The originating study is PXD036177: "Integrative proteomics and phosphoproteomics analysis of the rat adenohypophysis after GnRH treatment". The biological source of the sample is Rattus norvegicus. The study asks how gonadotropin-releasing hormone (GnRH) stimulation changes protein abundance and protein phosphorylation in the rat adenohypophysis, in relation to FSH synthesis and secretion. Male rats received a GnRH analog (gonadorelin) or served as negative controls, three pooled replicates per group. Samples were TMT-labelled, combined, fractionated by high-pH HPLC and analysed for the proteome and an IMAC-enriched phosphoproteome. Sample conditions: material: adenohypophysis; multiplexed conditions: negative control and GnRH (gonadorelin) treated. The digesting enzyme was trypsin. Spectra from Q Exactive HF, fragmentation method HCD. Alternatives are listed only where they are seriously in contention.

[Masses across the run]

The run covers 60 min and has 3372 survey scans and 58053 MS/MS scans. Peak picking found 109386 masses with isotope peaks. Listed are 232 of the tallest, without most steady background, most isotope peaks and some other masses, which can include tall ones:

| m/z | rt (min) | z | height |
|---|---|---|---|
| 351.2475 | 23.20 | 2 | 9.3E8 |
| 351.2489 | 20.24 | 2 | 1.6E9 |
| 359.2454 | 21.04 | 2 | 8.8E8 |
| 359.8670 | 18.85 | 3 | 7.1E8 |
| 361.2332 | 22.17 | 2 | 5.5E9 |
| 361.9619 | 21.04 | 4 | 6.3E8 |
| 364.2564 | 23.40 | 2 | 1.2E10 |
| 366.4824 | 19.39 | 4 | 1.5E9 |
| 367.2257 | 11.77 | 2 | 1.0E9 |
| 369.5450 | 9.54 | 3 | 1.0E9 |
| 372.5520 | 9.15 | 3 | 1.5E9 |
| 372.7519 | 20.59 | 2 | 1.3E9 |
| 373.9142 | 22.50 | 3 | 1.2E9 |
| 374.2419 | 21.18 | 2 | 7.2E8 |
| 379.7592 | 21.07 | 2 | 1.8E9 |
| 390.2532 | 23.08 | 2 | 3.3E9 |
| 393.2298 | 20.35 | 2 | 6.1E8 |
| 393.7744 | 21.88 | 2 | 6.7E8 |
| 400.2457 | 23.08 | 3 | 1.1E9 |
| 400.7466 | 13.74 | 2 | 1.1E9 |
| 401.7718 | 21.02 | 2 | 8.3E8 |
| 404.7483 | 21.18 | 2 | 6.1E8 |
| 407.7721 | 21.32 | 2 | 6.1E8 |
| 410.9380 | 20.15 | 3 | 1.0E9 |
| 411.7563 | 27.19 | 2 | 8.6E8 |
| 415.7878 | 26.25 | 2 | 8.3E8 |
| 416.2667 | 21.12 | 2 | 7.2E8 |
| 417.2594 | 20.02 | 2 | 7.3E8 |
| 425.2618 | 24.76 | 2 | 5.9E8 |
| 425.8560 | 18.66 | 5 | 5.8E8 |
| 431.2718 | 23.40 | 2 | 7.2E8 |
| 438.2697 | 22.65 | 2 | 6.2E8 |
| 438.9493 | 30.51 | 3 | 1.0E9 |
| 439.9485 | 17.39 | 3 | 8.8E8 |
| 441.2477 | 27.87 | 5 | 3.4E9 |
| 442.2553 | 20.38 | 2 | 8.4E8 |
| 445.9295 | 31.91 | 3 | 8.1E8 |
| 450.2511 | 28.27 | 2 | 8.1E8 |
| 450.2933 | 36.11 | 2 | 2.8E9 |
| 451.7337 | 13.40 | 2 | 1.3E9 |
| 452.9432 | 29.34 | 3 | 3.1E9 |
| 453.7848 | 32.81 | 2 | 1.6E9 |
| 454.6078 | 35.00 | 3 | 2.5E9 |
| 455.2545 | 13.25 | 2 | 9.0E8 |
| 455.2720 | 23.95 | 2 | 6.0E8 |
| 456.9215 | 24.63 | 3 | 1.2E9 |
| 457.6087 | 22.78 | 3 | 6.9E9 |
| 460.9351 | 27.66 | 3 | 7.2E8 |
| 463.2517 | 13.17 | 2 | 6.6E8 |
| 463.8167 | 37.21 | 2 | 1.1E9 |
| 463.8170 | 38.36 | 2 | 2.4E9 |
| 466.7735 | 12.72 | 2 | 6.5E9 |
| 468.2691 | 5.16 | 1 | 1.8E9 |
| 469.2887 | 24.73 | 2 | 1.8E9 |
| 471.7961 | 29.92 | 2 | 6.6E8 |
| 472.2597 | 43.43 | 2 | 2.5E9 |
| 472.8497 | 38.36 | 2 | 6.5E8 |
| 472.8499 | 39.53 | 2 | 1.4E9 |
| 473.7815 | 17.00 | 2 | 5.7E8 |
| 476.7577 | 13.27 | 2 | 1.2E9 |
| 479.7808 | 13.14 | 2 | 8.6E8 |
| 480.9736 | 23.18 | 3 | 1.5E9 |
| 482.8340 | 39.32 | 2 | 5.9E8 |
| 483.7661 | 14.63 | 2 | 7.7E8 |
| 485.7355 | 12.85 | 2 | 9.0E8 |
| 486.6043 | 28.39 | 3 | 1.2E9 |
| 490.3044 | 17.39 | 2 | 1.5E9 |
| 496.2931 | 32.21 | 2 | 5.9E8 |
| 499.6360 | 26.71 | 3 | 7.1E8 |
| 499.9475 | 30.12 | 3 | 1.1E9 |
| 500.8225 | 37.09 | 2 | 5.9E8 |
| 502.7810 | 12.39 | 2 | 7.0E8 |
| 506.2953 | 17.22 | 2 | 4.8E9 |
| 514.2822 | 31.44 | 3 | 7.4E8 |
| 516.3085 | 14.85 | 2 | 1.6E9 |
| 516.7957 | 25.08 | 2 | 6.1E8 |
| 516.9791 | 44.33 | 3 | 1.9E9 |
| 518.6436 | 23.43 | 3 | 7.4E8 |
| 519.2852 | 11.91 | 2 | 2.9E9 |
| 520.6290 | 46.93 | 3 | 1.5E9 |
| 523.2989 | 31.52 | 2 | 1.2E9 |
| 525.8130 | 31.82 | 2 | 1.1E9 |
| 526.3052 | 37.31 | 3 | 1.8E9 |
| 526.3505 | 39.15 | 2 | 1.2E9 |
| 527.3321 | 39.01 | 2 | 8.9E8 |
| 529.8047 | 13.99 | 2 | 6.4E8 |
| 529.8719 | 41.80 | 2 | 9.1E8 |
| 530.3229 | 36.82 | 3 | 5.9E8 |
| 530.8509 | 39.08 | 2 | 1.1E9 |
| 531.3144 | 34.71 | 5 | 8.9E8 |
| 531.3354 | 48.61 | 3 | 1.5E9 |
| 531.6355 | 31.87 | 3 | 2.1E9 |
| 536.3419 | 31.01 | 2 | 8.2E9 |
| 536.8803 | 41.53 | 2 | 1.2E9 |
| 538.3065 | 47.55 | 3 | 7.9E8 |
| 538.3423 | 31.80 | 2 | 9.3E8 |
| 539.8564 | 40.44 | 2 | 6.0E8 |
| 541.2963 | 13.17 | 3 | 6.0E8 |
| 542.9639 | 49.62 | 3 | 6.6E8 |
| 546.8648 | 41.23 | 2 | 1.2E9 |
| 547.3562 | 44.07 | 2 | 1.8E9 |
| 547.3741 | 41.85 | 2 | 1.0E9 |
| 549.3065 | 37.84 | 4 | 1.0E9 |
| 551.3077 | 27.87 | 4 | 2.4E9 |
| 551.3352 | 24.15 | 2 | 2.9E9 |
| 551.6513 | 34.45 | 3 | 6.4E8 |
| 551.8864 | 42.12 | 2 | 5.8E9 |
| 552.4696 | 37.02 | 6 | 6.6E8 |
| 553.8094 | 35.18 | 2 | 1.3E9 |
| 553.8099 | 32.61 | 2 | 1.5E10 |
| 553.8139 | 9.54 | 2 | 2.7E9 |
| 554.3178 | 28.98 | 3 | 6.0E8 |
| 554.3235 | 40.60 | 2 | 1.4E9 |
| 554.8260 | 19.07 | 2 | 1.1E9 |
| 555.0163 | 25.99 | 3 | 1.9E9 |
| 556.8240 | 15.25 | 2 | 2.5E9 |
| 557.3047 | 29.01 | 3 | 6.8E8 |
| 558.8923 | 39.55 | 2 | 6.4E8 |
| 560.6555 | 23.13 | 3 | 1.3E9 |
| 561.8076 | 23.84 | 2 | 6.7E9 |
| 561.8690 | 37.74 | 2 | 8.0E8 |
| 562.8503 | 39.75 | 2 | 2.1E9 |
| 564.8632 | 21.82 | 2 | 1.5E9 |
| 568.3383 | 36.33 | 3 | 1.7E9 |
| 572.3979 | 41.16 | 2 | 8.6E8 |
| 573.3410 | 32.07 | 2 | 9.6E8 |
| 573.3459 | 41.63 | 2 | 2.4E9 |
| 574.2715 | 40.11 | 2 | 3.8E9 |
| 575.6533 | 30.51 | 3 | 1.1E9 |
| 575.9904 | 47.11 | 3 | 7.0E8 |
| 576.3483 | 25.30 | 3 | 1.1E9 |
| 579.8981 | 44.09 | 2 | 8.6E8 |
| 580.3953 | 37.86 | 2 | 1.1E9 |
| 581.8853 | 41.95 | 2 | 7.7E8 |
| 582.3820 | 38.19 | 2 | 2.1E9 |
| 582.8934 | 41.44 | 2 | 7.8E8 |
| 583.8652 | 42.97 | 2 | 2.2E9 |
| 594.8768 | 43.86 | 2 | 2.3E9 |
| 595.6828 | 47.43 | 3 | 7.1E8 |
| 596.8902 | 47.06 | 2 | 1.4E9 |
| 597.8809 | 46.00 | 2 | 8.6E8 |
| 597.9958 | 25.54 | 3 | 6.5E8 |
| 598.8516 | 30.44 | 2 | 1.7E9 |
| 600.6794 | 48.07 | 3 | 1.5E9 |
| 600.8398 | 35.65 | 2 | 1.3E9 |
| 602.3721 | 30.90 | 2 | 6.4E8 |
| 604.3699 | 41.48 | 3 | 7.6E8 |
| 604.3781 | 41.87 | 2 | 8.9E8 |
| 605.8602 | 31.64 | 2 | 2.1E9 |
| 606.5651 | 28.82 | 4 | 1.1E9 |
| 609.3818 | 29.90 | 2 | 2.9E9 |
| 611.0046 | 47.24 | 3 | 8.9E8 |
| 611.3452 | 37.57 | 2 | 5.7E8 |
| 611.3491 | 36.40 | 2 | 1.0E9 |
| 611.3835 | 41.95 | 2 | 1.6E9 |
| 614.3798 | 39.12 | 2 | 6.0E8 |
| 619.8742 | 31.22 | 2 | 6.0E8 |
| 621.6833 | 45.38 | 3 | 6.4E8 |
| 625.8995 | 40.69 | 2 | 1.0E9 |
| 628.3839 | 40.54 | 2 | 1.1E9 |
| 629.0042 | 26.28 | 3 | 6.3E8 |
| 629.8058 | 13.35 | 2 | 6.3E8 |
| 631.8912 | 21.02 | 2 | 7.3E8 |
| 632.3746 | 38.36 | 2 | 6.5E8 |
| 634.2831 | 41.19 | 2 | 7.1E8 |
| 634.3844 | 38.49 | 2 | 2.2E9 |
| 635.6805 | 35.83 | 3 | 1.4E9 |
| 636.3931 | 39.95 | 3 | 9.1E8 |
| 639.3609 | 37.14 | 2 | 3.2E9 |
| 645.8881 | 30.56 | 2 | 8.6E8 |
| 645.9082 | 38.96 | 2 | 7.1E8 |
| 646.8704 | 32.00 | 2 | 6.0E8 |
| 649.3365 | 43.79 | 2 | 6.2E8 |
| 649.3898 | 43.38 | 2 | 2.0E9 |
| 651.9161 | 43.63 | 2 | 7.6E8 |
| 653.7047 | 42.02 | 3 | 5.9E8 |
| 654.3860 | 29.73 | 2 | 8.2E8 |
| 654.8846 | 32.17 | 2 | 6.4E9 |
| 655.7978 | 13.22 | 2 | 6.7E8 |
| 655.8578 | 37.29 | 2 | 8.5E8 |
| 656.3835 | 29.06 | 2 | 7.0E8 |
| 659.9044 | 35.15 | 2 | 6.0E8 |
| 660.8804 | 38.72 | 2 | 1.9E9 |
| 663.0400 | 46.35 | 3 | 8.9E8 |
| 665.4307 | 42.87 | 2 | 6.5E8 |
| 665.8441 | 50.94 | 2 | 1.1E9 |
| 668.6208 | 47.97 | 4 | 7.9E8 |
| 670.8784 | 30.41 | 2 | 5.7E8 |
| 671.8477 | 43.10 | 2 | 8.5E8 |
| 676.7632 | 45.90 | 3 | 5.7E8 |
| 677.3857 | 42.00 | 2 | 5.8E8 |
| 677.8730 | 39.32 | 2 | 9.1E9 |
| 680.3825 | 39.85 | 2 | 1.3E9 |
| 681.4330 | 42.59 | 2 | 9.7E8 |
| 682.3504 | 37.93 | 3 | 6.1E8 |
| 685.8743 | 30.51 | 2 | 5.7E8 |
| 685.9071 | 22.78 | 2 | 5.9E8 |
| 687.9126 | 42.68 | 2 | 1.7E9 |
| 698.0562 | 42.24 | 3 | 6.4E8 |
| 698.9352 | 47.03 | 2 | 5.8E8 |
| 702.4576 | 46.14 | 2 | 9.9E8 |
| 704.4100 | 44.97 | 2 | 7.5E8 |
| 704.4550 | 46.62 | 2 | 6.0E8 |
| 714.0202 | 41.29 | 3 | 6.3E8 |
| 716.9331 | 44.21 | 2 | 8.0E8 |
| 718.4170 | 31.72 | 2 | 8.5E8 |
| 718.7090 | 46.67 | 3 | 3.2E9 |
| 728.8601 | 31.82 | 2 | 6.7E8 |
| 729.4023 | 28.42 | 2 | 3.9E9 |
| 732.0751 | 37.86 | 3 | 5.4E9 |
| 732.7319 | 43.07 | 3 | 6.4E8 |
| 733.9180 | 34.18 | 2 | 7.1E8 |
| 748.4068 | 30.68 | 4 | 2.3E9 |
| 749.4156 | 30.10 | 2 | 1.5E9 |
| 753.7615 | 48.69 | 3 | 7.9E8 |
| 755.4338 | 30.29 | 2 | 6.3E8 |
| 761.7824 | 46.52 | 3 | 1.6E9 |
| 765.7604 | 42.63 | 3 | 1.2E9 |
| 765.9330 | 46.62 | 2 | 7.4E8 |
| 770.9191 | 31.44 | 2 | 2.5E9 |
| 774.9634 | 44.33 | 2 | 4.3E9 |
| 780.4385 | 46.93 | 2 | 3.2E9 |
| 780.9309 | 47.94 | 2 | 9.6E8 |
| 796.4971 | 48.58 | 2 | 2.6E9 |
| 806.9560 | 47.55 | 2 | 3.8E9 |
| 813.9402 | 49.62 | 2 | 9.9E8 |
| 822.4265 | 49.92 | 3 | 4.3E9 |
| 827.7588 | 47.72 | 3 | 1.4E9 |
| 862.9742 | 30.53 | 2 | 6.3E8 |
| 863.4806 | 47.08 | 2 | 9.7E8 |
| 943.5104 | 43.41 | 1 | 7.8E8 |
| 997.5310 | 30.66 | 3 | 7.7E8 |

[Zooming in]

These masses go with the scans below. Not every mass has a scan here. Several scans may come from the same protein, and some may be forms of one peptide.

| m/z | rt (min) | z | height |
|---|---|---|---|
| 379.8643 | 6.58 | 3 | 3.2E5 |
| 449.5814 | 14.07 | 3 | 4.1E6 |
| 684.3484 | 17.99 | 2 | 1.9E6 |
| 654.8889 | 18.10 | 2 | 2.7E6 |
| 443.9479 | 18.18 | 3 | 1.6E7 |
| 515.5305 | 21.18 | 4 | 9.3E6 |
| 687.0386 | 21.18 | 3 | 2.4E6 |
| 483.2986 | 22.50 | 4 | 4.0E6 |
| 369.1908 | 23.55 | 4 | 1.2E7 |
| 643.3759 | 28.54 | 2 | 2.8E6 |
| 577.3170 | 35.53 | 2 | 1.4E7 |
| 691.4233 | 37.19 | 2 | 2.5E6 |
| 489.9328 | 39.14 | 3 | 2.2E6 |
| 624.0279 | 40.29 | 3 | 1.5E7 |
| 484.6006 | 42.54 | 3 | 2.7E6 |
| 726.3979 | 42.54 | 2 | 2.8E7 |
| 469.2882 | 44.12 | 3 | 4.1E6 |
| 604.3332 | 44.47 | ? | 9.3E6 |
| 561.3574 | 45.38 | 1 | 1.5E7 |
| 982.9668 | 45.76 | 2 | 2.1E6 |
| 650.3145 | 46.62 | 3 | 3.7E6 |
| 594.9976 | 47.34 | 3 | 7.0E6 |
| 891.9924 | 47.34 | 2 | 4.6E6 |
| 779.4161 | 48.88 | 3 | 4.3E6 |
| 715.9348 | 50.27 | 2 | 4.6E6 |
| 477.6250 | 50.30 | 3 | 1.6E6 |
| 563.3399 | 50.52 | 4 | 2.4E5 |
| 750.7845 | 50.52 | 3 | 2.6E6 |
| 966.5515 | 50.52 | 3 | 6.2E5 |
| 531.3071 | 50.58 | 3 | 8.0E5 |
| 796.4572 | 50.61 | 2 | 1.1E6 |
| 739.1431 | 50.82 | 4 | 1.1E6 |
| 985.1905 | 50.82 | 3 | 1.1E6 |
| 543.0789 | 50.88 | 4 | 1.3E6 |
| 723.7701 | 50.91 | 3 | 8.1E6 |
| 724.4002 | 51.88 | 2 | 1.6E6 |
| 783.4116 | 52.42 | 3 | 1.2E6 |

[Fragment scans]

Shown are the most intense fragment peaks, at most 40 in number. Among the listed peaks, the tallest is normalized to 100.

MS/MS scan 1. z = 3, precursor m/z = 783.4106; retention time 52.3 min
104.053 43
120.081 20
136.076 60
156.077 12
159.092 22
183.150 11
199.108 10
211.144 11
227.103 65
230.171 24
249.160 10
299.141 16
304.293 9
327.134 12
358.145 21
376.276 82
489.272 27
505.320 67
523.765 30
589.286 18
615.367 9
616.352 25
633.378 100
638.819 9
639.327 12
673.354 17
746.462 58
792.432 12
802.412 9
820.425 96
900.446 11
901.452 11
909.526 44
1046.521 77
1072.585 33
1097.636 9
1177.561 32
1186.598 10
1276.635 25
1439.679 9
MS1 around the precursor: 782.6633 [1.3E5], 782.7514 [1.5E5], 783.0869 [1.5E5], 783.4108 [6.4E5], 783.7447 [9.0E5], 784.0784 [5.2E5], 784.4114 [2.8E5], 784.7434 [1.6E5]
Identified fragments: y1 +K(tmt) at 376.28; y2 +E at 505.32; y3 +Q at 633.38; y4 +I at 746.46; y5 +Y at 909.53; y6 +Y at 1072.59; b2 +(tmt)-QM at 489.27; b4 +PS at 673.35; b5 +F at 820.43; b7 +PE at 1046.52; b8 +M at 1177.56; b9 +V at 1276.64; y3-H2O at 615.37; y3-NH3 at 616.35; b5-H2O at 802.41; b6-NH3 at 900.45; a5 at 792.43; internal PE-CO at 199.11; internal PE at 227.10; internal YY-CO at 299.14; internal YY at 327.13; internal PEM at 358.15; M immonium at 104.05; F immonium at 120.08; Y immonium at 136.08; tag ion at 230.17; b6-NH3 isotope at 901.45
Assignment: (tmt)-QMPSFPEMVYYIQEK(tmt) (99%)
From: Ecm29 proteasome adaptor and scaffold (Ecpas, A0A8I6A123)

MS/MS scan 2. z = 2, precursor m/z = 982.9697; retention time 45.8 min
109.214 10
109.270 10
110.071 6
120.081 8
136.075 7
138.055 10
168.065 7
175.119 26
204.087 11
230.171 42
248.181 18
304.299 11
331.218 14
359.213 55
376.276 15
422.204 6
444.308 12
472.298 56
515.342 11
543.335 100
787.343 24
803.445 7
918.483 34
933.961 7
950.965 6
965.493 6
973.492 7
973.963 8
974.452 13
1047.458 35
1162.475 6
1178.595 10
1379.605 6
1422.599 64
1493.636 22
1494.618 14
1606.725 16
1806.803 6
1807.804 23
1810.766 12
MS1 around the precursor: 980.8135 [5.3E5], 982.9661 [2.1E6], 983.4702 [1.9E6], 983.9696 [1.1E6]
Identified fragments: y1 +R at 175.12; y7 at 1047.46; y8 +D at 1162.48; y10 +PY at 1422.60; y11 +A at 1493.64; y12 +L at 1606.73; b1 +(tmt)-E at 359.21; b2 +L at 472.30; b3 +A at 543.34; b5 +PY at 803.45; b6 +D at 918.48; y3-NH3 at 422.20; y5-NH3 at 787.34; a1 at 331.22; a2 at 444.31; a3 at 515.34; precursor-H2O++ at 973.96; precursor-NH3++ at 974.45; F immonium at 120.08; Y immonium at 136.08; tag ion at 230.17
Assignment: (tmt)-ELAPYDENW(diox)FYTR (85%)
From: Small ribosomal subunit protein eS19 (Rps19, P17074)

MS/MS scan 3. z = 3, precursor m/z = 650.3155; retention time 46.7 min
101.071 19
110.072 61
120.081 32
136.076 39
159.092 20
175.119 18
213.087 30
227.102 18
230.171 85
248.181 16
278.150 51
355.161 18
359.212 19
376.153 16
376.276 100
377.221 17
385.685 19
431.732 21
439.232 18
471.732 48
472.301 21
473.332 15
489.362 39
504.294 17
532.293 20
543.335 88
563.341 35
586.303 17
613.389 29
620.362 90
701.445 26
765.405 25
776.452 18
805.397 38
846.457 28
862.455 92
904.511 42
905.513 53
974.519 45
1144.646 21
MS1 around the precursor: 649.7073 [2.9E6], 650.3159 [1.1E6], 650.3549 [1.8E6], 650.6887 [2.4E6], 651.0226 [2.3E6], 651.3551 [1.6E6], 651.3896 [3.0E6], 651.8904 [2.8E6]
Identified fragments: y1 +R at 175.12; y3 +YT at 439.23; y4 +F at 586.30; b1 +(tmt)-E at 359.21; b2 +L at 472.30; b3 +A at 543.34; y5-H2O++ at 385.69; internal PYD at 376.15; F immonium at 120.08; Y immonium at 136.08; W immonium at 159.09; tag ion at 230.17
Assignment: (tmt)-ELAPYDENW(ox)FYTR (35%); (tmt)-ELAP(ox)YDENWFYTR (30%)
The peaks do not settle the modification site.
From: Small ribosomal subunit protein eS19 (Rps19, P17074), if the peptide is right

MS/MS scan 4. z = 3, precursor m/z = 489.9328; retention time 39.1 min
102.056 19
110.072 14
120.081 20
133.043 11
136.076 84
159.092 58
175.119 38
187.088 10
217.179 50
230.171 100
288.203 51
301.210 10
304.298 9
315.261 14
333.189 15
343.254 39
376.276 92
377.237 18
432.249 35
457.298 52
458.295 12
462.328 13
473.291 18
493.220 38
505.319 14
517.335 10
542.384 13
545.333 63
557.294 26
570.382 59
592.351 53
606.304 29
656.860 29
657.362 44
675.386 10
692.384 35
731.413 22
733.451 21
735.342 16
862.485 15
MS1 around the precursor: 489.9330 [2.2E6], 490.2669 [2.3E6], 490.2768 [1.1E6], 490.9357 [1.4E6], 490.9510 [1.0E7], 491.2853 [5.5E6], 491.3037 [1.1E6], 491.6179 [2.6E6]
Identified fragments: y1 +R at 175.12; y3 +AS at 333.19; y4 +C(cam) at 493.22; y5 +L at 606.30; y6 +E at 735.34; b1 +(tmt)-A at 301.21; b3 +VG at 457.30; b4 +L at 570.38; b5 +Y at 733.45; b6 +E at 862.49; a4 at 542.38; E immonium at 102.06; C(cam) immonium at 133.04; Y immonium at 136.08; tag ion at 230.17
Assignment: (tmt)-AVGLYELC(cam)ASR (99%)
From: Ectonucleoside triphosphate diphosphohydrolase 6 (Entpd6, Q9ER31)

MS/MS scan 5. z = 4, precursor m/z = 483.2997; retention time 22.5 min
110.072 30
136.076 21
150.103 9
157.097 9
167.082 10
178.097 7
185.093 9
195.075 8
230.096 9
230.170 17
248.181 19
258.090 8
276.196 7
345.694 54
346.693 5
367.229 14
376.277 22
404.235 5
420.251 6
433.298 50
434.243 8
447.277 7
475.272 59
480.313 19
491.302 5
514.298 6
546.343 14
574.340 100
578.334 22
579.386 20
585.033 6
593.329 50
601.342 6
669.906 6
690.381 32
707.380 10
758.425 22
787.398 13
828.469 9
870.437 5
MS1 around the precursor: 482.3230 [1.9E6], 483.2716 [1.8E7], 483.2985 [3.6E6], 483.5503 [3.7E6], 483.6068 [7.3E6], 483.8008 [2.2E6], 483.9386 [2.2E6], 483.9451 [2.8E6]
Identified fragments: nothing assigned
Assignment: unknown
A peptide near this m/z would explain some peaks: (tmt)-SSAVPSPC(cam)GK(tmt), charge 3, m/z 483.27; its peaks: y1 at 376.28; b2 at 404.24; y2 at 433.30; b3 at 475.27; b4 at 574.34; y3 at 593.33; y4 at 690.38; b6 at 758.43

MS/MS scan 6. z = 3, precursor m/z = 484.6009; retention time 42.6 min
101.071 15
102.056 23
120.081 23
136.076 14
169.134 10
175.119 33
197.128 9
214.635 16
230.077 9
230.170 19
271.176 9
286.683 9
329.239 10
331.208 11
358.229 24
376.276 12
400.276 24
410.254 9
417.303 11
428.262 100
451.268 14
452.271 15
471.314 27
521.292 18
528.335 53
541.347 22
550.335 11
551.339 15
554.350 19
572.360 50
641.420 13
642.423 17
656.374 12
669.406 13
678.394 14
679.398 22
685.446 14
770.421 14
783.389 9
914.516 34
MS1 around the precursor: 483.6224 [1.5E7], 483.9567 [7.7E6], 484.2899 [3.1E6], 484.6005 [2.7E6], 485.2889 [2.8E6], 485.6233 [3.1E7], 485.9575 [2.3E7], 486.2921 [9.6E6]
Identified fragments: y1 +R at 175.12; y5++ at 286.68; y6 +P at 669.41; b2 +(tmt)-YQ at 521.29; b4 +FD at 783.39; y2-NH3 at 271.18; Q immonium at 101.07; F immonium at 120.08; Y immonium at 136.08; tag ion at 230.17
Assignment: (tmt)-YQFDPNLGIR (90%)
From: Ecm29 proteasome adaptor and scaffold (Ecpas, A0A8I6A123)
Likely co-fragmented peptide: (tmt)-VAQLEQVYIR, charge 3, m/z 483.29; its peaks: b2 at 400.28; y3 at 451.27; b3 at 528.34; y4 at 550.34; b4 at 641.42; y5 at 678.39

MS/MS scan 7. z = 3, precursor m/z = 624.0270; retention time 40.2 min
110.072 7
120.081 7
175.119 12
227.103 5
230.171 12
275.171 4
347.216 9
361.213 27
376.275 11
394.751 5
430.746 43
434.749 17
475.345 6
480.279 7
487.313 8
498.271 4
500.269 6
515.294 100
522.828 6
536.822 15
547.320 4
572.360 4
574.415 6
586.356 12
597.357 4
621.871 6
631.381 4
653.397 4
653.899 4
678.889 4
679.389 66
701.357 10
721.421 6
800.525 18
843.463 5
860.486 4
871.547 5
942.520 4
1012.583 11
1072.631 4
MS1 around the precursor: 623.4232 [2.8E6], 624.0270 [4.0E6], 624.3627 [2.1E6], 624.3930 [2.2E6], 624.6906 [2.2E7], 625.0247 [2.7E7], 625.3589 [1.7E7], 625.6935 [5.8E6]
Identified fragments: y1 +K(tmt) at 376.28; y2 +V at 475.35; y3 +V at 574.42; y6 +APE at 871.55; b3 +(tmt)-VGT at 487.31; b5 +PH at 721.42; b5++ at 361.21; b6++ +F at 434.75; b7++ +M at 500.27; H immonium at 110.07; F immonium at 120.08; tag ion at 230.17
Assignment: (tmt)-VGTPHFMAPEVVK(tmt) (99%)
From: Peripheral plasma membrane protein CASK (Cask, A6JZX6)

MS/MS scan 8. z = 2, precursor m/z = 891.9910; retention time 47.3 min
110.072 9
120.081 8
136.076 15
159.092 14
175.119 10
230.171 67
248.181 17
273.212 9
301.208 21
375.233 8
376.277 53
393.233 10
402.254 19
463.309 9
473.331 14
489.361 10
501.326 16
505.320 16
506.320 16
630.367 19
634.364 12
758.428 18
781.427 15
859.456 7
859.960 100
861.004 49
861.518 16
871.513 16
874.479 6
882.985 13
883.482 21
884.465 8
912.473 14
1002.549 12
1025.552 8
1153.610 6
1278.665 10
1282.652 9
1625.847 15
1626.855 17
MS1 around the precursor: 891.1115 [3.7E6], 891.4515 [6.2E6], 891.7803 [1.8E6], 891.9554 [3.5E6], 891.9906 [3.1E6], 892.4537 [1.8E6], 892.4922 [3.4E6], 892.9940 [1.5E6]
Identified fragments: y1 +K(tmt) at 376.28; y2 +E at 505.32; y3 +E at 634.36; y4 +F at 781.43; y5 +M at 912.47; y6 +L at 1025.55; y7 +Q at 1153.61; y8 +E at 1282.65; b1 +(tmt)-A at 301.21; b2 +T at 402.25; b3 +V at 501.33; b4 +E at 630.37; b5 +Q at 758.43; b6 +L at 871.51; b7 +M at 1002.55; b9 +FE at 1278.67; a1 at 273.21; a3 at 473.33; precursor-H2O++ at 882.99; precursor-NH3++ at 883.48; F immonium at 120.08; tag ion at 230.17
Assignment: (tmt)-ATVEQLMFEEK(tmt) (99%)
From: Rab GTPase-binding effector protein 1 (Rabep1, O35550)

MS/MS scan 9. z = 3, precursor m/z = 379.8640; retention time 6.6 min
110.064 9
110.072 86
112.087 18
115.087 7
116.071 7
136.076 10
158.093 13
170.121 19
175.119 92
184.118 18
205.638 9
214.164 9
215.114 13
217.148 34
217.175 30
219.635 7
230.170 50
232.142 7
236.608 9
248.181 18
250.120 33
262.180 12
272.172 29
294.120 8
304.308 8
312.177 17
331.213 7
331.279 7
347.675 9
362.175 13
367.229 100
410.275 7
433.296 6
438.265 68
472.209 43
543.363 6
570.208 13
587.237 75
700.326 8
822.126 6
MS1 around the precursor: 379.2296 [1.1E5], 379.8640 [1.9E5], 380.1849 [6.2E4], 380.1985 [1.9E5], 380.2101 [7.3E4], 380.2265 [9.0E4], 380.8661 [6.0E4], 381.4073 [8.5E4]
Identified fragments: y1 +R at 175.12; y2 +H at 312.18; y3 +C(cam) at 472.21; y3++ at 236.61; y4 +N(deam) at 587.24; y4++ at 294.12; y5 +L at 700.33; b1 +(tmt)-H at 367.23; b1++ at 184.12; b2 +A at 438.27; b2++ at 219.64; y1-NH3 at 158.09; y4-NH3 at 570.21; a2 at 410.28; H immonium at 110.07; R-NH3 immonium at 112.09; tag ion at 230.17
Assignment: (tmt)-HALN(deam)C(cam)HR (99%)
From: Pre-B-cell leukemia transcription factor 1 (Pbx1, A0A8I5ZR45)

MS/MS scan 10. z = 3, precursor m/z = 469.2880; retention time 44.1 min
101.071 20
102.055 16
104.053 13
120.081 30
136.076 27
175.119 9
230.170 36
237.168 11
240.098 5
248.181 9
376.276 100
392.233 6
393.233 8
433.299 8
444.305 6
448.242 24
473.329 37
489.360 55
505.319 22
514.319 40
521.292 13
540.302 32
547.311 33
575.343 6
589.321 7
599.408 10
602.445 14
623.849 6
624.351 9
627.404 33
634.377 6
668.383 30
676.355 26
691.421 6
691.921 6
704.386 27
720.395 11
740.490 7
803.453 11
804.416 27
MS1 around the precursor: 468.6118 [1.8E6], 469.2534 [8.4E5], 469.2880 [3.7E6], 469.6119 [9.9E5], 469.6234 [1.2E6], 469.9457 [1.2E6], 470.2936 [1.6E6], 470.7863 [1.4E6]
Identified fragments: y1 +K(tmt) at 376.28; y2 +I at 489.36; y3 +L at 602.45; b2 +(tmt)-SM at 448.24; b3 +V at 547.31; b4 +E at 676.36; b5 +Q at 804.42; Q immonium at 101.07; E immonium at 102.06; M immonium at 104.05; tag ion at 230.17
Assignment: (tmt)-SMVEQLIK(tmt) (99%)
From: Ecm29 proteasome adaptor and scaffold (Ecpas, A0A8I6A123)

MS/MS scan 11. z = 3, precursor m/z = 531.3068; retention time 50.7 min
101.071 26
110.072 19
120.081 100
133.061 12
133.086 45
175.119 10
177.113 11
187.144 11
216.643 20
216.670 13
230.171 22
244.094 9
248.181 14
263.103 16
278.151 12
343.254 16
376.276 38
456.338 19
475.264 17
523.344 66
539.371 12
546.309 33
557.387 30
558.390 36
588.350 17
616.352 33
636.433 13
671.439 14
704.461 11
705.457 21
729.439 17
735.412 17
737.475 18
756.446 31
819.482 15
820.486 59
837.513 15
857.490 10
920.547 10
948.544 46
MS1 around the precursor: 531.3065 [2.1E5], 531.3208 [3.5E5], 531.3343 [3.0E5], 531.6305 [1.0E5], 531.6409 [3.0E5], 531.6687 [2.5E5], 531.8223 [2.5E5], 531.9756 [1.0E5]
Identified fragments: y1 +R at 175.12; y4 +TAQ at 475.26; y5 +L at 588.35; y6 +F at 735.41; b1 +(tmt)-L at 343.25; b4 +DSA at 616.35; b5 +L at 729.44; b6 +Q at 857.49; Q immonium at 101.07; F immonium at 120.08; tag ion at 230.17
Assignment: (tmt)-LDSALQFLTAQR (99%)
From: Amine oxidase (Ppox, D3ZVN7)

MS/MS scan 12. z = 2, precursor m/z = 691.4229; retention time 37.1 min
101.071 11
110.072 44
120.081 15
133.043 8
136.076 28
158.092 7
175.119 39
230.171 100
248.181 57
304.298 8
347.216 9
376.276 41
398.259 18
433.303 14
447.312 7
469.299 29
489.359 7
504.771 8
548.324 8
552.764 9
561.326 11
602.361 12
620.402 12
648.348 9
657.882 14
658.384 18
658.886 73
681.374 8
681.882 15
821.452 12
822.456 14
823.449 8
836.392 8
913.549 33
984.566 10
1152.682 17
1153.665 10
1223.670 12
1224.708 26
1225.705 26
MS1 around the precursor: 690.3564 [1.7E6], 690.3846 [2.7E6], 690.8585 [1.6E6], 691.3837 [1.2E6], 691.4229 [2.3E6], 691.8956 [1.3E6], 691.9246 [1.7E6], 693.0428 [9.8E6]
Identified fragments: y1 +R at 175.12; y5 at 602.36; y8 +PLT at 913.55; b2 +(tmt)-PA at 398.26; b3 +A at 469.30; y1-NH3 at 158.09; Q immonium at 101.07; tag ion at 230.17
Assignment: (tmt)-PAAPLTSVQIR (45%)

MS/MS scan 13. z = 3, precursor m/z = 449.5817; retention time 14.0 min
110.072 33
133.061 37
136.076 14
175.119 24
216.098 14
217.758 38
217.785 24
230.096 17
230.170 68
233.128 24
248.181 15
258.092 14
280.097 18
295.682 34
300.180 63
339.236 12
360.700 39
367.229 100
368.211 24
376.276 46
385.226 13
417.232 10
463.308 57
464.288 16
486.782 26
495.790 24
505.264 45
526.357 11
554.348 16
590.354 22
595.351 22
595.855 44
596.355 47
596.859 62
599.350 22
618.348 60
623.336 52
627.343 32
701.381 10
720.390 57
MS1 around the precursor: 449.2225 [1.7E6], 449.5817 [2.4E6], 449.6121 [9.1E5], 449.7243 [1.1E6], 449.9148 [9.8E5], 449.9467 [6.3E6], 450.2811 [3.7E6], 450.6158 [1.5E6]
Identified fragments: y1 +K(tmt) at 376.28; y2 +S at 463.31; y3 +C(cam) at 623.34; y4 +P at 720.39; y4++ at 360.70; b1 +(tmt)-H at 367.23; b2 +P at 464.29; b3 +Y at 627.34; a1 at 339.24; a3 at 599.35; H immonium at 110.07; Y immonium at 136.08; tag ion at 230.17
Assignment: (tmt)-HPYPC(cam)SK(tmt) (99%)
From: 3 beta-hydroxysteroid dehydrogenase type 7 (Hsd3b7, O35048)

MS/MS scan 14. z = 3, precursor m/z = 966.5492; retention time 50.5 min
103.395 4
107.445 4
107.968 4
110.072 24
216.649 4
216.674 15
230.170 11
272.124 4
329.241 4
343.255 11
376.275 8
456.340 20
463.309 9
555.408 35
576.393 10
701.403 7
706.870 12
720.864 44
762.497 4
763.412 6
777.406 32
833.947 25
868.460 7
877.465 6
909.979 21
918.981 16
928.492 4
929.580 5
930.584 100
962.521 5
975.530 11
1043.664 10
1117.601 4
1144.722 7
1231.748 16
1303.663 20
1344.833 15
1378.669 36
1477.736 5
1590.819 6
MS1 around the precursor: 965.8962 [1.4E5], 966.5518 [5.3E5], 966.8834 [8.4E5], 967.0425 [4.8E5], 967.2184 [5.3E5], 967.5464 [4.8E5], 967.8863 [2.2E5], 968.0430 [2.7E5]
Identified fragments: y1 +K(tmt) at 376.28; y2 +S at 463.31; y3 +L at 576.39; y5 +SV at 762.50; y7 +PA at 930.58; y8 +I at 1043.66; y9 +T at 1144.72; y10 +S at 1231.75; y11 +I at 1344.83; b1 +(tmt)-V at 329.24; b5 at 701.40; b9 at 1117.60; b11 +AD at 1303.66; b12++ +H at 720.86; b13++ +I at 777.41; b14++ +I at 833.95; b15++ +S at 877.47; b15-H2O++ at 868.46; b16-H2O++ at 918.98; b17-H2O++ at 975.53; H immonium at 110.07; tag ion at 230.17
Assignment: (tmt)-VSLGDSSLEADHIISTIPASVLSK(tmt) (99%)
From: Amine oxidase (Ppox, D3ZVN7)

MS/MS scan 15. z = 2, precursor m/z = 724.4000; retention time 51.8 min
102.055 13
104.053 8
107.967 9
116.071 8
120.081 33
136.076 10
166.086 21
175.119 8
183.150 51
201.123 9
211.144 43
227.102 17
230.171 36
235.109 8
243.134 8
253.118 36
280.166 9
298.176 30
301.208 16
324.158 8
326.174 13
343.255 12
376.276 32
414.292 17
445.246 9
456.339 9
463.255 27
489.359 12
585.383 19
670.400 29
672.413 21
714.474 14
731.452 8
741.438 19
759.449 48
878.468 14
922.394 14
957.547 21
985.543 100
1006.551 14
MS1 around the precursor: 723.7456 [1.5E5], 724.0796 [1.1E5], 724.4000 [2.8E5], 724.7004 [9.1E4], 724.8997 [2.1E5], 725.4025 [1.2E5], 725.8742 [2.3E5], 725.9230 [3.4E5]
Identified fragments: y1 +F at 166.09; y2 +S at 253.12; y4 +PL at 463.26; b1 +(tmt)-L at 343.26; b2 +L at 456.34; b3 +E at 585.38; b4 +S at 672.41; b5 +S at 759.45; b7 +PE at 985.54; y2-H2O at 235.11; y4-H2O at 445.25; b5-H2O at 741.44; a5 at 731.45; a7 at 957.55; internal PL-CO at 183.15; internal LS at 201.12; internal PL at 211.14; internal PE at 227.10; internal LE at 243.13; internal PLS-H2O at 280.17; internal PLS at 298.18; internal PEP at 324.16; E immonium at 102.06; F immonium at 120.08; tag ion at 230.17
Assignment: (tmt)-LLESSPEPLSF (99%)
From: mRNA (2'-O-methyladenosine-N(6)-)-methyltransferase (Pcif1, A6JXC6)

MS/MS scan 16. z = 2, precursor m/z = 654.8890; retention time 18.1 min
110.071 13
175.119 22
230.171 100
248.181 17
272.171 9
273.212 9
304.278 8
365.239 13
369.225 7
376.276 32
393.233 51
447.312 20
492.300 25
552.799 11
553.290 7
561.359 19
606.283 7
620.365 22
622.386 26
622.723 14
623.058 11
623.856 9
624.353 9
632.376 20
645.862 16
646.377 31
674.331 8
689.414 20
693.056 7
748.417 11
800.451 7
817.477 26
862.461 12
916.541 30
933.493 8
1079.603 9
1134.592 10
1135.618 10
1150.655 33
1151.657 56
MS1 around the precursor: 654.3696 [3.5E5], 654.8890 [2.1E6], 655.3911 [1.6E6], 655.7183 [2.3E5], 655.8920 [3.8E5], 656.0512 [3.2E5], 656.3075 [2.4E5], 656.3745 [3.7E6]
Identified fragments: y1 +K(tmt) at 376.28; y2 +A at 447.31; y3 +N at 561.36; y4 +Q at 689.41; y5 +Q at 817.48; y6 +V at 916.54; b1 +(tmt)-Y at 393.23; b2 +V at 492.30; b3 +Q at 620.37; b4 +Q at 748.42; b5 +N at 862.46; b6 +A at 933.49; y5-NH3 at 800.45; a1 at 365.24; precursor-NH3++ at 646.38; tag ion at 230.17
Assignment: (tmt)-YVQQNAK(tmt) (99%)
From: Catechol O-methyltransferase (Comt, P22734)

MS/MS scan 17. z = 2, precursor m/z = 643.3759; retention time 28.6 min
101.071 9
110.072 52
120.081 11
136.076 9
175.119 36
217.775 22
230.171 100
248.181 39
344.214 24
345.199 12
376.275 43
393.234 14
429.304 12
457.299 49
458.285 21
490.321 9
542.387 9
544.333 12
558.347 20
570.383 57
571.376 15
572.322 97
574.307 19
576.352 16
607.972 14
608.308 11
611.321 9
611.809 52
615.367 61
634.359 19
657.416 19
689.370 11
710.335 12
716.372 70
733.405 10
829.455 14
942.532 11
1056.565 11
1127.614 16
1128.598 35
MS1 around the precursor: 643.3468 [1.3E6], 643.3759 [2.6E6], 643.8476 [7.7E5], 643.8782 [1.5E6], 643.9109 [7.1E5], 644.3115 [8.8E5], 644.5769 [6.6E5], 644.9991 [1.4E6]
Identified fragments: y1 +R at 175.12; y8 at 716.37; y9 +I at 829.46; y10 +L at 942.53; b1 +(tmt)-N at 344.21; b2 +L at 457.30; b3 +I at 570.38; a2 at 429.30; a3 at 542.39; tag ion at 230.17
Assignment: (tmt)-NLIPAAAGSSR (90%)
From: Plexin-A3 (Plxna3, D3ZPX4)

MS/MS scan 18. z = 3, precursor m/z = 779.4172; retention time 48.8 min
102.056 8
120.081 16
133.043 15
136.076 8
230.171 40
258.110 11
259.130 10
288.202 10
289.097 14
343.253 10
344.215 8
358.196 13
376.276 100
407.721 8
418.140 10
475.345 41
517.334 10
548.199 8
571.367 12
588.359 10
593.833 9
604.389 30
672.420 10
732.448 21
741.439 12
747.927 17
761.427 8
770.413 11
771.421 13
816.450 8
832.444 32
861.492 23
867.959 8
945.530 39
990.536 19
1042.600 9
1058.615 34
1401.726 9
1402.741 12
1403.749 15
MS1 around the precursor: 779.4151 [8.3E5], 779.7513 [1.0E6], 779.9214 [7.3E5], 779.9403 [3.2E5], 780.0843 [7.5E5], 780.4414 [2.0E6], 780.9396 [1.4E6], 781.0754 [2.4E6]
Identified fragments: y1 +K(tmt) at 376.28; y2 +V at 475.35; y3 +E at 604.39; y4 +Q at 732.45; y5 +E at 861.49; y6 +E at 990.54; b3 +(tmt)-EVL at 571.37; b4 +T at 672.42; b5 +C(cam) at 832.44; b6 +I at 945.53; b7 +L at 1058.62; internal QE at 258.11; internal C(cam)Q at 289.10; internal C(cam)QE at 418.14; E immonium at 102.06; C(cam) immonium at 133.04; tag ion at 230.17
Assignment: (tmt)-EVLTC(cam)ILC(cam)QEEQEVK(tmt) (99%)
From: E3 ubiquitin-protein ligase (Ubr1, D5MTG9)

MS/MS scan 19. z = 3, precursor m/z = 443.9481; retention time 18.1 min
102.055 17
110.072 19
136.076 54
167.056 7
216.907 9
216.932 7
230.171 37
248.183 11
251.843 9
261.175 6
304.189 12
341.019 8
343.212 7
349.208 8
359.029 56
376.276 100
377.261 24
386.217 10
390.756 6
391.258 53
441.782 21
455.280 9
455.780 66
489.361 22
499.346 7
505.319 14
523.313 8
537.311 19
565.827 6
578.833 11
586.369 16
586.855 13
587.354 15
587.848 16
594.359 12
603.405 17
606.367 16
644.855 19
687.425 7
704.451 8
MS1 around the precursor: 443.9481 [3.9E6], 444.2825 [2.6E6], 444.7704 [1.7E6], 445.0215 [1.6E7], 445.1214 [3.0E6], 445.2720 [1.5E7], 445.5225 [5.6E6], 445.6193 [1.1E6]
Identified fragments: y1 +K(tmt) at 376.28; y2 +E at 505.32; y3 +T at 606.37; b3-NH3 at 523.31; b4-NH3 at 594.36; E immonium at 102.06; tag ion at 230.17
Assignment: (tmt)-RGPALTEK(tmt) (90%)
From: E3 ubiquitin-protein ligase (Ubr1, D5MTG9)

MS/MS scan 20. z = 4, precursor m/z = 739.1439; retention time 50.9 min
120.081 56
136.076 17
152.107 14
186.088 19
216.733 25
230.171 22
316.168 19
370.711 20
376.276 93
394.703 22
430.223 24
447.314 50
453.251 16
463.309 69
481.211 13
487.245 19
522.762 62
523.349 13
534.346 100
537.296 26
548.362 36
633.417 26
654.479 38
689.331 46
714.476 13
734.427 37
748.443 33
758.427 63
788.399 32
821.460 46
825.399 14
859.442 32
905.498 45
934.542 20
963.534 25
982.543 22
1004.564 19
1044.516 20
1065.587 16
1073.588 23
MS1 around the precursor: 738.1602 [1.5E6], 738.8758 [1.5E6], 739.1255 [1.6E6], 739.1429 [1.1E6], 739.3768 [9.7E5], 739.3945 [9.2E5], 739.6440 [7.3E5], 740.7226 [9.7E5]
Identified fragments: y1 +K(tmt) at 376.28; y2 +S at 463.31; y3 +A at 534.35; y4 +V at 633.42; y5 +D at 748.44; y7 +SQ at 963.53; b5 at 758.43; b6 +F at 905.50; b7 +V at 1004.56; b8-H2O at 1073.59; F immonium at 120.08; tag ion at 230.17
Assignment: (tmt)-EIQSAFVSVLSENDELSQDVASK(tmt) (90%)
From: Ecm29 proteasome adaptor and scaffold (Ecpas, A0A8I6A123)
Likely co-fragmented peptide: (tmt)-AEGSDVANAVLDGADC(cam)IMLSGETAK(tmt), charge 4, m/z 738.88; its peaks: y2 at 447.31; y3 at 548.36; b5 at 689.33; y5 at 734.43; b6 at 788.40; y6 at 821.46; b7 at 859.44; y7 at 934.54; b9 at 1044.52; y8 at 1065.59

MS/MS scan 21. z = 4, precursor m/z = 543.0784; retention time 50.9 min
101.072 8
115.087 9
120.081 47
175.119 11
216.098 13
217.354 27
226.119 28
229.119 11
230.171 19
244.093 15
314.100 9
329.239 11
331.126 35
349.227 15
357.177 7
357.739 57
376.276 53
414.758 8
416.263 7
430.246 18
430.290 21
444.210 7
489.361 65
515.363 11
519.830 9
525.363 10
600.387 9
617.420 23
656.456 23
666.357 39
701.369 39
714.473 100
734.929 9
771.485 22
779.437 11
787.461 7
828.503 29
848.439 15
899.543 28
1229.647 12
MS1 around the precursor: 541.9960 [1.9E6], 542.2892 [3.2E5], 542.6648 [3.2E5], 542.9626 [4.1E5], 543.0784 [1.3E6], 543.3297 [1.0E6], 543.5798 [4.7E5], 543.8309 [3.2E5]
Identified fragments: y1 +K(tmt) at 376.28; y2 +L at 489.36; y3 +Q at 617.42; y4 +P at 714.47; y4++ at 357.74; b1 +(tmt)-V at 329.24; b2 +T at 430.29; b4 +IL at 656.46; b5 +N(deam) at 771.49; b6 +G at 828.50; b7 +A at 899.54; y3-NH3 at 600.39; y4-NH3++ at 349.23; y7-NH3++ at 519.83; b3-H2O at 525.36; internal SQ at 216.10; internal PQ at 226.12; internal LN(deam) at 229.12; internal QD at 244.09; internal SQD at 331.13; internal QDL at 357.18; internal SQDL at 444.21; Q immonium at 101.07; tag ion at 230.17
Assignment: (tmt)-VTILN(deam)GASQDLIPQLK(tmt) (99%)
From: Catechol O-methyltransferase (Comt, P22734)

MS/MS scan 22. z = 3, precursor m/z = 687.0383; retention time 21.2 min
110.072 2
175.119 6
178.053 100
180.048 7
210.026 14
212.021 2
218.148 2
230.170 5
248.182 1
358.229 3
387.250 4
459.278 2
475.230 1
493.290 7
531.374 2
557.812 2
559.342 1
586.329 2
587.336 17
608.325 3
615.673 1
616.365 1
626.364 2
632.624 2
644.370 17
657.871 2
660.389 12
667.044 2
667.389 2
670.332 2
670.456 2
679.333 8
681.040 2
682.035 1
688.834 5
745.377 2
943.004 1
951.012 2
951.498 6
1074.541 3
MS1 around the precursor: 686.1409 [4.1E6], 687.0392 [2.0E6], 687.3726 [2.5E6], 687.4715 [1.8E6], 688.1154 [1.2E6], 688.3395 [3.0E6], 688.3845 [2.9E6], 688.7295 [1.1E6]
Identified fragments: y1 +R at 175.12; y5 at 608.33; y6 +H at 745.38; y9 +ETV at 1074.54; b3++ +(tmt)-GK(tmt)E at 387.25; b5++ +PD at 493.29; b6++ +E at 557.81; b8++ +TV at 657.87; b13++ at 943.00; precursor-H2O+++ at 681.04; H immonium at 110.07; tag ion at 230.17
Assignment: (tmt)-GK(tmt)EPDETVHSFAQR (90%)
From: Amine oxidase (Ppox, D3ZVN7)

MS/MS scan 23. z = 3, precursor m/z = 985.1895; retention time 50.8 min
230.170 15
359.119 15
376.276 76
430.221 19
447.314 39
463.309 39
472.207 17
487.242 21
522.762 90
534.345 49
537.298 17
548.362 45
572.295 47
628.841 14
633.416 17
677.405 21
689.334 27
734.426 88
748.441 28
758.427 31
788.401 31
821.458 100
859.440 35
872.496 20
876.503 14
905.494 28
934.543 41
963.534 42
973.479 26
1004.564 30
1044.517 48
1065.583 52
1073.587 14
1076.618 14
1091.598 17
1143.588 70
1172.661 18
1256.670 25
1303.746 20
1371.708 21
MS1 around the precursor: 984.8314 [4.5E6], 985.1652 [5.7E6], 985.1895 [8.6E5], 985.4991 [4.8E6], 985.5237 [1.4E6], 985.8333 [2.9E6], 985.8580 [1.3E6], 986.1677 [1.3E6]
Same neutral mass as scan 20, at another charge and at about the same time. Shared peaks include that scan's b6, b7, y1, y2, y3, y4, y5 and y7.
Identified fragments: y1 +K(tmt) at 376.28; y2 +S at 463.31; y3 +A at 534.35; y4 +V at 633.42; y5 +D at 748.44; y6 +Q at 876.50; y7 +S at 963.53; y8 +L at 1076.62; b5 at 758.43; b6 +F at 905.49; b7 +V at 1004.56; b8 +S at 1091.60; b10 +VL at 1303.75; b8-H2O at 1073.59; b9-H2O at 1172.66; internal END at 359.12; internal NDEL at 472.21; tag ion at 230.17
Assignment: (tmt)-EIQSAFVSVLSENDELSQDVASK(tmt) (99%)
From: Ecm29 proteasome adaptor and scaffold (Ecpas, A0A8I6A123)

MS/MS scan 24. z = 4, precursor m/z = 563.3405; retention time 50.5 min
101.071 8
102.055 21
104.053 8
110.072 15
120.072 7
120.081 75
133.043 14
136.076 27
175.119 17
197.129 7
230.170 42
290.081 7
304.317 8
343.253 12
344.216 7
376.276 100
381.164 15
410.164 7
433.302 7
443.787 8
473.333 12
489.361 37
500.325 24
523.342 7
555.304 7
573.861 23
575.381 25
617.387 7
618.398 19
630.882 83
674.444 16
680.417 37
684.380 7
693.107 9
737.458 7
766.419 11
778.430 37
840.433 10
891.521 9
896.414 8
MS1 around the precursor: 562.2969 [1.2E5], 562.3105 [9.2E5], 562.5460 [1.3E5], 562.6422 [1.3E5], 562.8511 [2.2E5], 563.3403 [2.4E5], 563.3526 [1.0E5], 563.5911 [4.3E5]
Identified fragments: y1 +K(tmt) at 376.28; y2 +I at 489.36; y3 +E at 618.40; y4 +C(cam) at 778.43; y5 +L at 891.52; b4++ at 443.79; b5++ +L at 500.33; b6++ +F at 573.86; b7++ +N at 630.88; b8++ +V at 680.42; internal C(cam)E at 290.08; E immonium at 102.06; M immonium at 104.05; F immonium at 120.08; C(cam) immonium at 133.04; tag ion at 230.17
Assignment: (tmt)-MK(tmt)PALFNVLC(cam)EIK(tmt) (99%)
From: Pre-B-cell leukemia transcription factor 1 (Pbx1, A0A8I5ZR45)

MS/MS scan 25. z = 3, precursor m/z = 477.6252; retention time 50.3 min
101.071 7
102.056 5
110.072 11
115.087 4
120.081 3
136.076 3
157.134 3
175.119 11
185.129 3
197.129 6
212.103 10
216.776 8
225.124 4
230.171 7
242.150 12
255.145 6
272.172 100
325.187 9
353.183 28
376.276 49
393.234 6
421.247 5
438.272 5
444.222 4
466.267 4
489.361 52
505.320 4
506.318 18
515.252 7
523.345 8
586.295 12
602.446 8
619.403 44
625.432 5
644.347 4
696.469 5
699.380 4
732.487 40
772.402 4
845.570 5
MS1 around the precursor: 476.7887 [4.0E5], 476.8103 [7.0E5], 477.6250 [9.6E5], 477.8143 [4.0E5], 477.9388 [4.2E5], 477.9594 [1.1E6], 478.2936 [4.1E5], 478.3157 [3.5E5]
Identified fragments: y1 +R at 175.12; y2 +P at 272.17; y4 +GD at 444.22; y6 +AA at 586.30; y7 +L at 699.38; b1 +(tmt)-Y at 393.23; b2 +L at 506.32; b3 +L at 619.40; b4 +L at 732.49; b5 +L at 845.57; y2-NH3 at 255.15; internal LA-CO at 157.13; internal LA at 185.13; Y immonium at 136.08; tag ion at 230.17
Assignment: (tmt)-YLLLLAAGDPR (99%)
From: Ecm29 proteasome adaptor and scaffold (Ecpas, A0A8I6A123)

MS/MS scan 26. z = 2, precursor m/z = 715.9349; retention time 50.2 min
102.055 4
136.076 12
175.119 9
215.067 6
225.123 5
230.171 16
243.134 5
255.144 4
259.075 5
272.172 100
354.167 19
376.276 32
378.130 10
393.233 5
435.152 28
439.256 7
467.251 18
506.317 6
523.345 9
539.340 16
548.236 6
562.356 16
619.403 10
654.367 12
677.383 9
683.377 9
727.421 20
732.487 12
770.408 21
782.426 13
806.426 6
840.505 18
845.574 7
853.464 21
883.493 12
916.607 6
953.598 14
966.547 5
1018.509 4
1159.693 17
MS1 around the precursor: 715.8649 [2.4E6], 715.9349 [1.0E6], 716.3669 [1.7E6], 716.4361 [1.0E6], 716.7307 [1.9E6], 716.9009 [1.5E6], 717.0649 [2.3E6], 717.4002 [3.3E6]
Same neutral mass as scan 25, at another charge and at about the same time. Shared peaks include that scan's b1, b2, b3, b4, b5, y1 and y2.
Identified fragments: y1 +R at 175.12; y2 +P at 272.17; b1 +(tmt)-Y at 393.23; b2 +L at 506.32; b3 +L at 619.40; b4 +L at 732.49; b5 +L at 845.57; b6 +A at 916.61; b9 +AGD at 1159.69; y2-NH3 at 255.14; Y immonium at 136.08; tag ion at 230.17
Assignment: (tmt)-YLLLLAAGDPR (99%)
From: Ecm29 proteasome adaptor and scaffold (Ecpas, A0A8I6A123)
Likely co-fragmented peptide: (tmt)-IGPTELLIEM(ox)EDWK(tmt), charge 3, m/z 716.73; its peaks: y1 at 376.28; y2 at 562.36; y3 at 677.38; b5 at 727.42; y4 at 806.43; b6 at 840.51

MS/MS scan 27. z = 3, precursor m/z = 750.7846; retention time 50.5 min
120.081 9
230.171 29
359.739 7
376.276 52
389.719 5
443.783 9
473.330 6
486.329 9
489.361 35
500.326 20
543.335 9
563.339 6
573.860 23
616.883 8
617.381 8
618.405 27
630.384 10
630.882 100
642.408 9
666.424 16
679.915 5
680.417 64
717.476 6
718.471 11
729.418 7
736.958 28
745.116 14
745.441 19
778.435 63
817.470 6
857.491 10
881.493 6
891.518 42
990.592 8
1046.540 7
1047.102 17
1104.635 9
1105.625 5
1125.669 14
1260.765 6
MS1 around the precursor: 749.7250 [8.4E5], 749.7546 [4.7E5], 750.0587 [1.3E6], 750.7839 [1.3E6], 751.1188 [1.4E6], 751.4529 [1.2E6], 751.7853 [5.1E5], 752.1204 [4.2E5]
The same neutral mass as scan 24, at another charge and at about the same time. The peaks in common include scan 24's b6++, b7++, b8++, y1, y2, y3, y4 and y5.
Identified fragments: y1 +K(tmt) at 376.28; y2 +I at 489.36; y3 +E at 618.41; y4 +C(cam) at 778.44; y4++ at 389.72; y5 +L at 891.52; y6 +V at 990.59; y7 +N at 1104.64; b2 +(tmt)-MK(tmt) at 718.47; b2++ at 359.74; b4++ +PA at 443.78; b5++ +L at 500.33; b6++ +F at 573.86; b7 +N at 1260.77; b7++ at 630.88; b8++ +V at 680.42; b9++ +L at 736.96; b11++ +C(cam)E at 881.49; F immonium at 120.08; tag ion at 230.17
Assignment: (tmt)-MK(tmt)PALFNVLC(cam)EIK(tmt) (99%)
From: Pre-B-cell leukemia transcription factor 1 (Pbx1, A0A8I5ZR45)
Likely co-fragmented peptide: (tmt)-EALVSQPSSPGLLQSLLER, charge 3, m/z 751.76; its peaks: b3 at 543.34; b4 at 642.41; b6 at 857.49; y10 at 1125.67

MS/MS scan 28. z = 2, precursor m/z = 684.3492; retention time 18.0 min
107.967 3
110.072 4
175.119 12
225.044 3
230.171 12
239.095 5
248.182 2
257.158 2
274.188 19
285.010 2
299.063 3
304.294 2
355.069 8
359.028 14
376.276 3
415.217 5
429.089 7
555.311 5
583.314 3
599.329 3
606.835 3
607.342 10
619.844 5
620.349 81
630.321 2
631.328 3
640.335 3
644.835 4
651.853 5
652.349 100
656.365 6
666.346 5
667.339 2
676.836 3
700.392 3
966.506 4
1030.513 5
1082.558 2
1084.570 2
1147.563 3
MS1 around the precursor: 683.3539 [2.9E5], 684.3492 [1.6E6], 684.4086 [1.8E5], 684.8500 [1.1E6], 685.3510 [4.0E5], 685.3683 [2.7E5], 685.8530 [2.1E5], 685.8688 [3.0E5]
Identified fragments: y1 +R at 175.12; y2 +V at 274.19; y6 at 700.39; y2-NH3 at 257.16; b8-CH4SO at 1030.51; precursor-CH4SO++ at 652.35; tag ion at 230.17
Assignment: (tmt)-GM(ox)M(ox)SPVTEVR (90%)
From: Ecm29 proteasome adaptor and scaffold (Ecpas, A0A8I6A123)

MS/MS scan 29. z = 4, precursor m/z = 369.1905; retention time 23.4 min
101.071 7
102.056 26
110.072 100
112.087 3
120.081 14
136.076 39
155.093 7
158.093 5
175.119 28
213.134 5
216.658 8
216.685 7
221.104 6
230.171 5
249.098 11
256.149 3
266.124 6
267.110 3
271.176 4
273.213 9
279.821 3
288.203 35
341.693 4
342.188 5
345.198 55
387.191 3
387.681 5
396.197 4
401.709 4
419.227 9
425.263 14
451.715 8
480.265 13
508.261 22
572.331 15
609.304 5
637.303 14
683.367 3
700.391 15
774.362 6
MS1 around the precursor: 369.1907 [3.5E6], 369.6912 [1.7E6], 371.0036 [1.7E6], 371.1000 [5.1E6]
Identified fragments: y1 +R at 175.12; y2 +L at 288.20; y3 +H at 425.26; y3++ at 213.13; y4 +F at 572.33; y5 +Q at 700.39; y6++ +H at 419.23; y6+++ at 279.82; b1 +(tmt)-D at 345.20; b2 +Y at 508.26; b3 +E at 637.30; b4 +H at 774.36; b4++ at 387.68; b5++ +Q at 451.72; y1-NH3 at 158.09; y2-NH3 at 271.18; y5-NH3 at 683.37; y5-NH3++ at 342.19; a2 at 480.27; a3 at 609.30; internal EH-H2O at 249.10; internal HQ at 266.12; internal EH at 267.11; Q immonium at 101.07; E immonium at 102.06; H immonium at 110.07; R-NH3 immonium at 112.09; F immonium at 120.08; Y immonium at 136.08; tag ion at 230.17
Assignment: (tmt)-DYEHQFHLR (99%)
From: Rab GTPase-binding effector protein 1 (Rabep1, O35550)

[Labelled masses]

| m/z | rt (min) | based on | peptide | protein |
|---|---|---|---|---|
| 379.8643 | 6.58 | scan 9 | (tmt)-HALN(deam)C(cam)HR | Pbx1 |
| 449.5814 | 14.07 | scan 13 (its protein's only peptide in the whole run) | (tmt)-HPYPC(cam)SK(tmt) | Hsd3b7 (rests on one peptide) |
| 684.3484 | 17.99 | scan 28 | (tmt)-GM(ox)M(ox)SPVTEVR | Ecpas |
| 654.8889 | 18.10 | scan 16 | (tmt)-YVQQNAK(tmt) | Comt |
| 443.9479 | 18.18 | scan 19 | (tmt)-RGPALTEK(tmt) | Ubr1 |
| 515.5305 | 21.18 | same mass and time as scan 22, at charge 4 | (tmt)-GK(tmt)EPDETVHSFAQR | Ppox |
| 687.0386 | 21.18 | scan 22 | (tmt)-GK(tmt)EPDETVHSFAQR | Ppox |
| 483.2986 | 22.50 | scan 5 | no label | - |
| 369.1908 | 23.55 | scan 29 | (tmt)-DYEHQFHLR | Rabep1 |
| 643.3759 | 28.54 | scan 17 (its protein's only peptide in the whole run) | (tmt)-NLIPAAAGSSR | Plxna3 (rests on one peptide) |
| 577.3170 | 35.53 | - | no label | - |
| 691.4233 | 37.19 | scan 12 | (tmt)-PAAPLTSVQIR (only a guess) | - |
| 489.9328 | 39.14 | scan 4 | (tmt)-AVGLYELC(cam)ASR | Entpd6 |
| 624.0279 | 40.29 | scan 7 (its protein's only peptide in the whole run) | (tmt)-VGTPHFMAPEVVK(tmt) | Cask (rests on one peptide) |
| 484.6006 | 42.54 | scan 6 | (tmt)-YQFDPNLGIR | Ecpas |
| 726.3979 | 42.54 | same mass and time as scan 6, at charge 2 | (tmt)-YQFDPNLGIR | Ecpas |
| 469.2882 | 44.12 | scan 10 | (tmt)-SMVEQLIK(tmt) | Ecpas |
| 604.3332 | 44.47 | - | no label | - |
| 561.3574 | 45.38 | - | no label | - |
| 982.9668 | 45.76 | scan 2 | (tmt)-ELAPYDENW(diox)FYTR | Rps19 |
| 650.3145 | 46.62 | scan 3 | (tmt)-ELAPYDENW(ox)FYTR (only a guess) | Rps19, if the peptide is right |
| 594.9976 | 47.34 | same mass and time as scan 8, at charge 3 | (tmt)-ATVEQLMFEEK(tmt) | Rabep1 |
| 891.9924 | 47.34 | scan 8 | (tmt)-ATVEQLMFEEK(tmt) | Rabep1 |
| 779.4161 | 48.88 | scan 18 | (tmt)-EVLTC(cam)ILC(cam)QEEQEVK(tmt) | Ubr1 |
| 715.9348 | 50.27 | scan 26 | (tmt)-YLLLLAAGDPR | Ecpas |
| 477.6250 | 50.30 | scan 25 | (tmt)-YLLLLAAGDPR | Ecpas |
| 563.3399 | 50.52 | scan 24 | (tmt)-MK(tmt)PALFNVLC(cam)EIK(tmt) | Pbx1 |
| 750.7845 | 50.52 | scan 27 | (tmt)-MK(tmt)PALFNVLC(cam)EIK(tmt) | Pbx1 |
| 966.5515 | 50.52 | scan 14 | (tmt)-VSLGDSSLEADHIISTIPASVLSK(tmt) | Ppox |
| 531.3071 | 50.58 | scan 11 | (tmt)-LDSALQFLTAQR | Ppox |
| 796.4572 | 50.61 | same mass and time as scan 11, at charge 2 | (tmt)-LDSALQFLTAQR | Ppox |
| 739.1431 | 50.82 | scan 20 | (tmt)-EIQSAFVSVLSENDELSQDVASK(tmt) | Ecpas |
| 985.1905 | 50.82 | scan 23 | (tmt)-EIQSAFVSVLSENDELSQDVASK(tmt) | Ecpas |
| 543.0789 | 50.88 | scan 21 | (tmt)-VTILN(deam)GASQDLIPQLK(tmt) | Comt |
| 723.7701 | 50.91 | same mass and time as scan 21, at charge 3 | (tmt)-VTILN(deam)GASQDLIPQLK(tmt) | Comt |
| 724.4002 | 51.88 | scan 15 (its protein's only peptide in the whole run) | (tmt)-LLESSPEPLSF | Pcif1 (rests on one peptide) |
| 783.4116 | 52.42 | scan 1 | (tmt)-QMPSFPEMVYYIQEK(tmt) | Ecpas |

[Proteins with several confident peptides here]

- Scans 1, 6, 10, 20, 23, 25, 26 and 28: 6 peptides of Ecm29 proteasome adaptor and scaffold (Ecpas, A0A8I6A123). These scans cover residues 556-566, 592-606, 770-777, 1024-1046, 1169-1178 and 1301-1310 of its 1884 residues.
- Scans 8 and 29: 2 peptides of Rab GTPase-binding effector protein 1 (Rabep1, O35550). These scans cover residues 127-135 and 791-801 of its 862 residues.
- Scans 9, 24 and 27: 2 peptides of Pre-B-cell leukemia transcription factor 1 (Pbx1, A0A8I5ZR45). These scans cover residues 66-85 of its 430 residues.
- Scans 11, 14 and 22: 3 peptides of Amine oxidase (Ppox, D3ZVN7). These scans cover residues 150-163, 281-304 and 441-452 of its 488 residues.
- Scans 16 and 21: 2 peptides of Catechol O-methyltransferase (Comt, P22734). These scans cover residues 55-61 and 155-170 of its 264 residues.
- Scans 18 and 19: 2 peptides of E3 ubiquitin-protein ligase (Ubr1, D5MTG9). These scans cover residues 1089-1111 of its 1757 residues.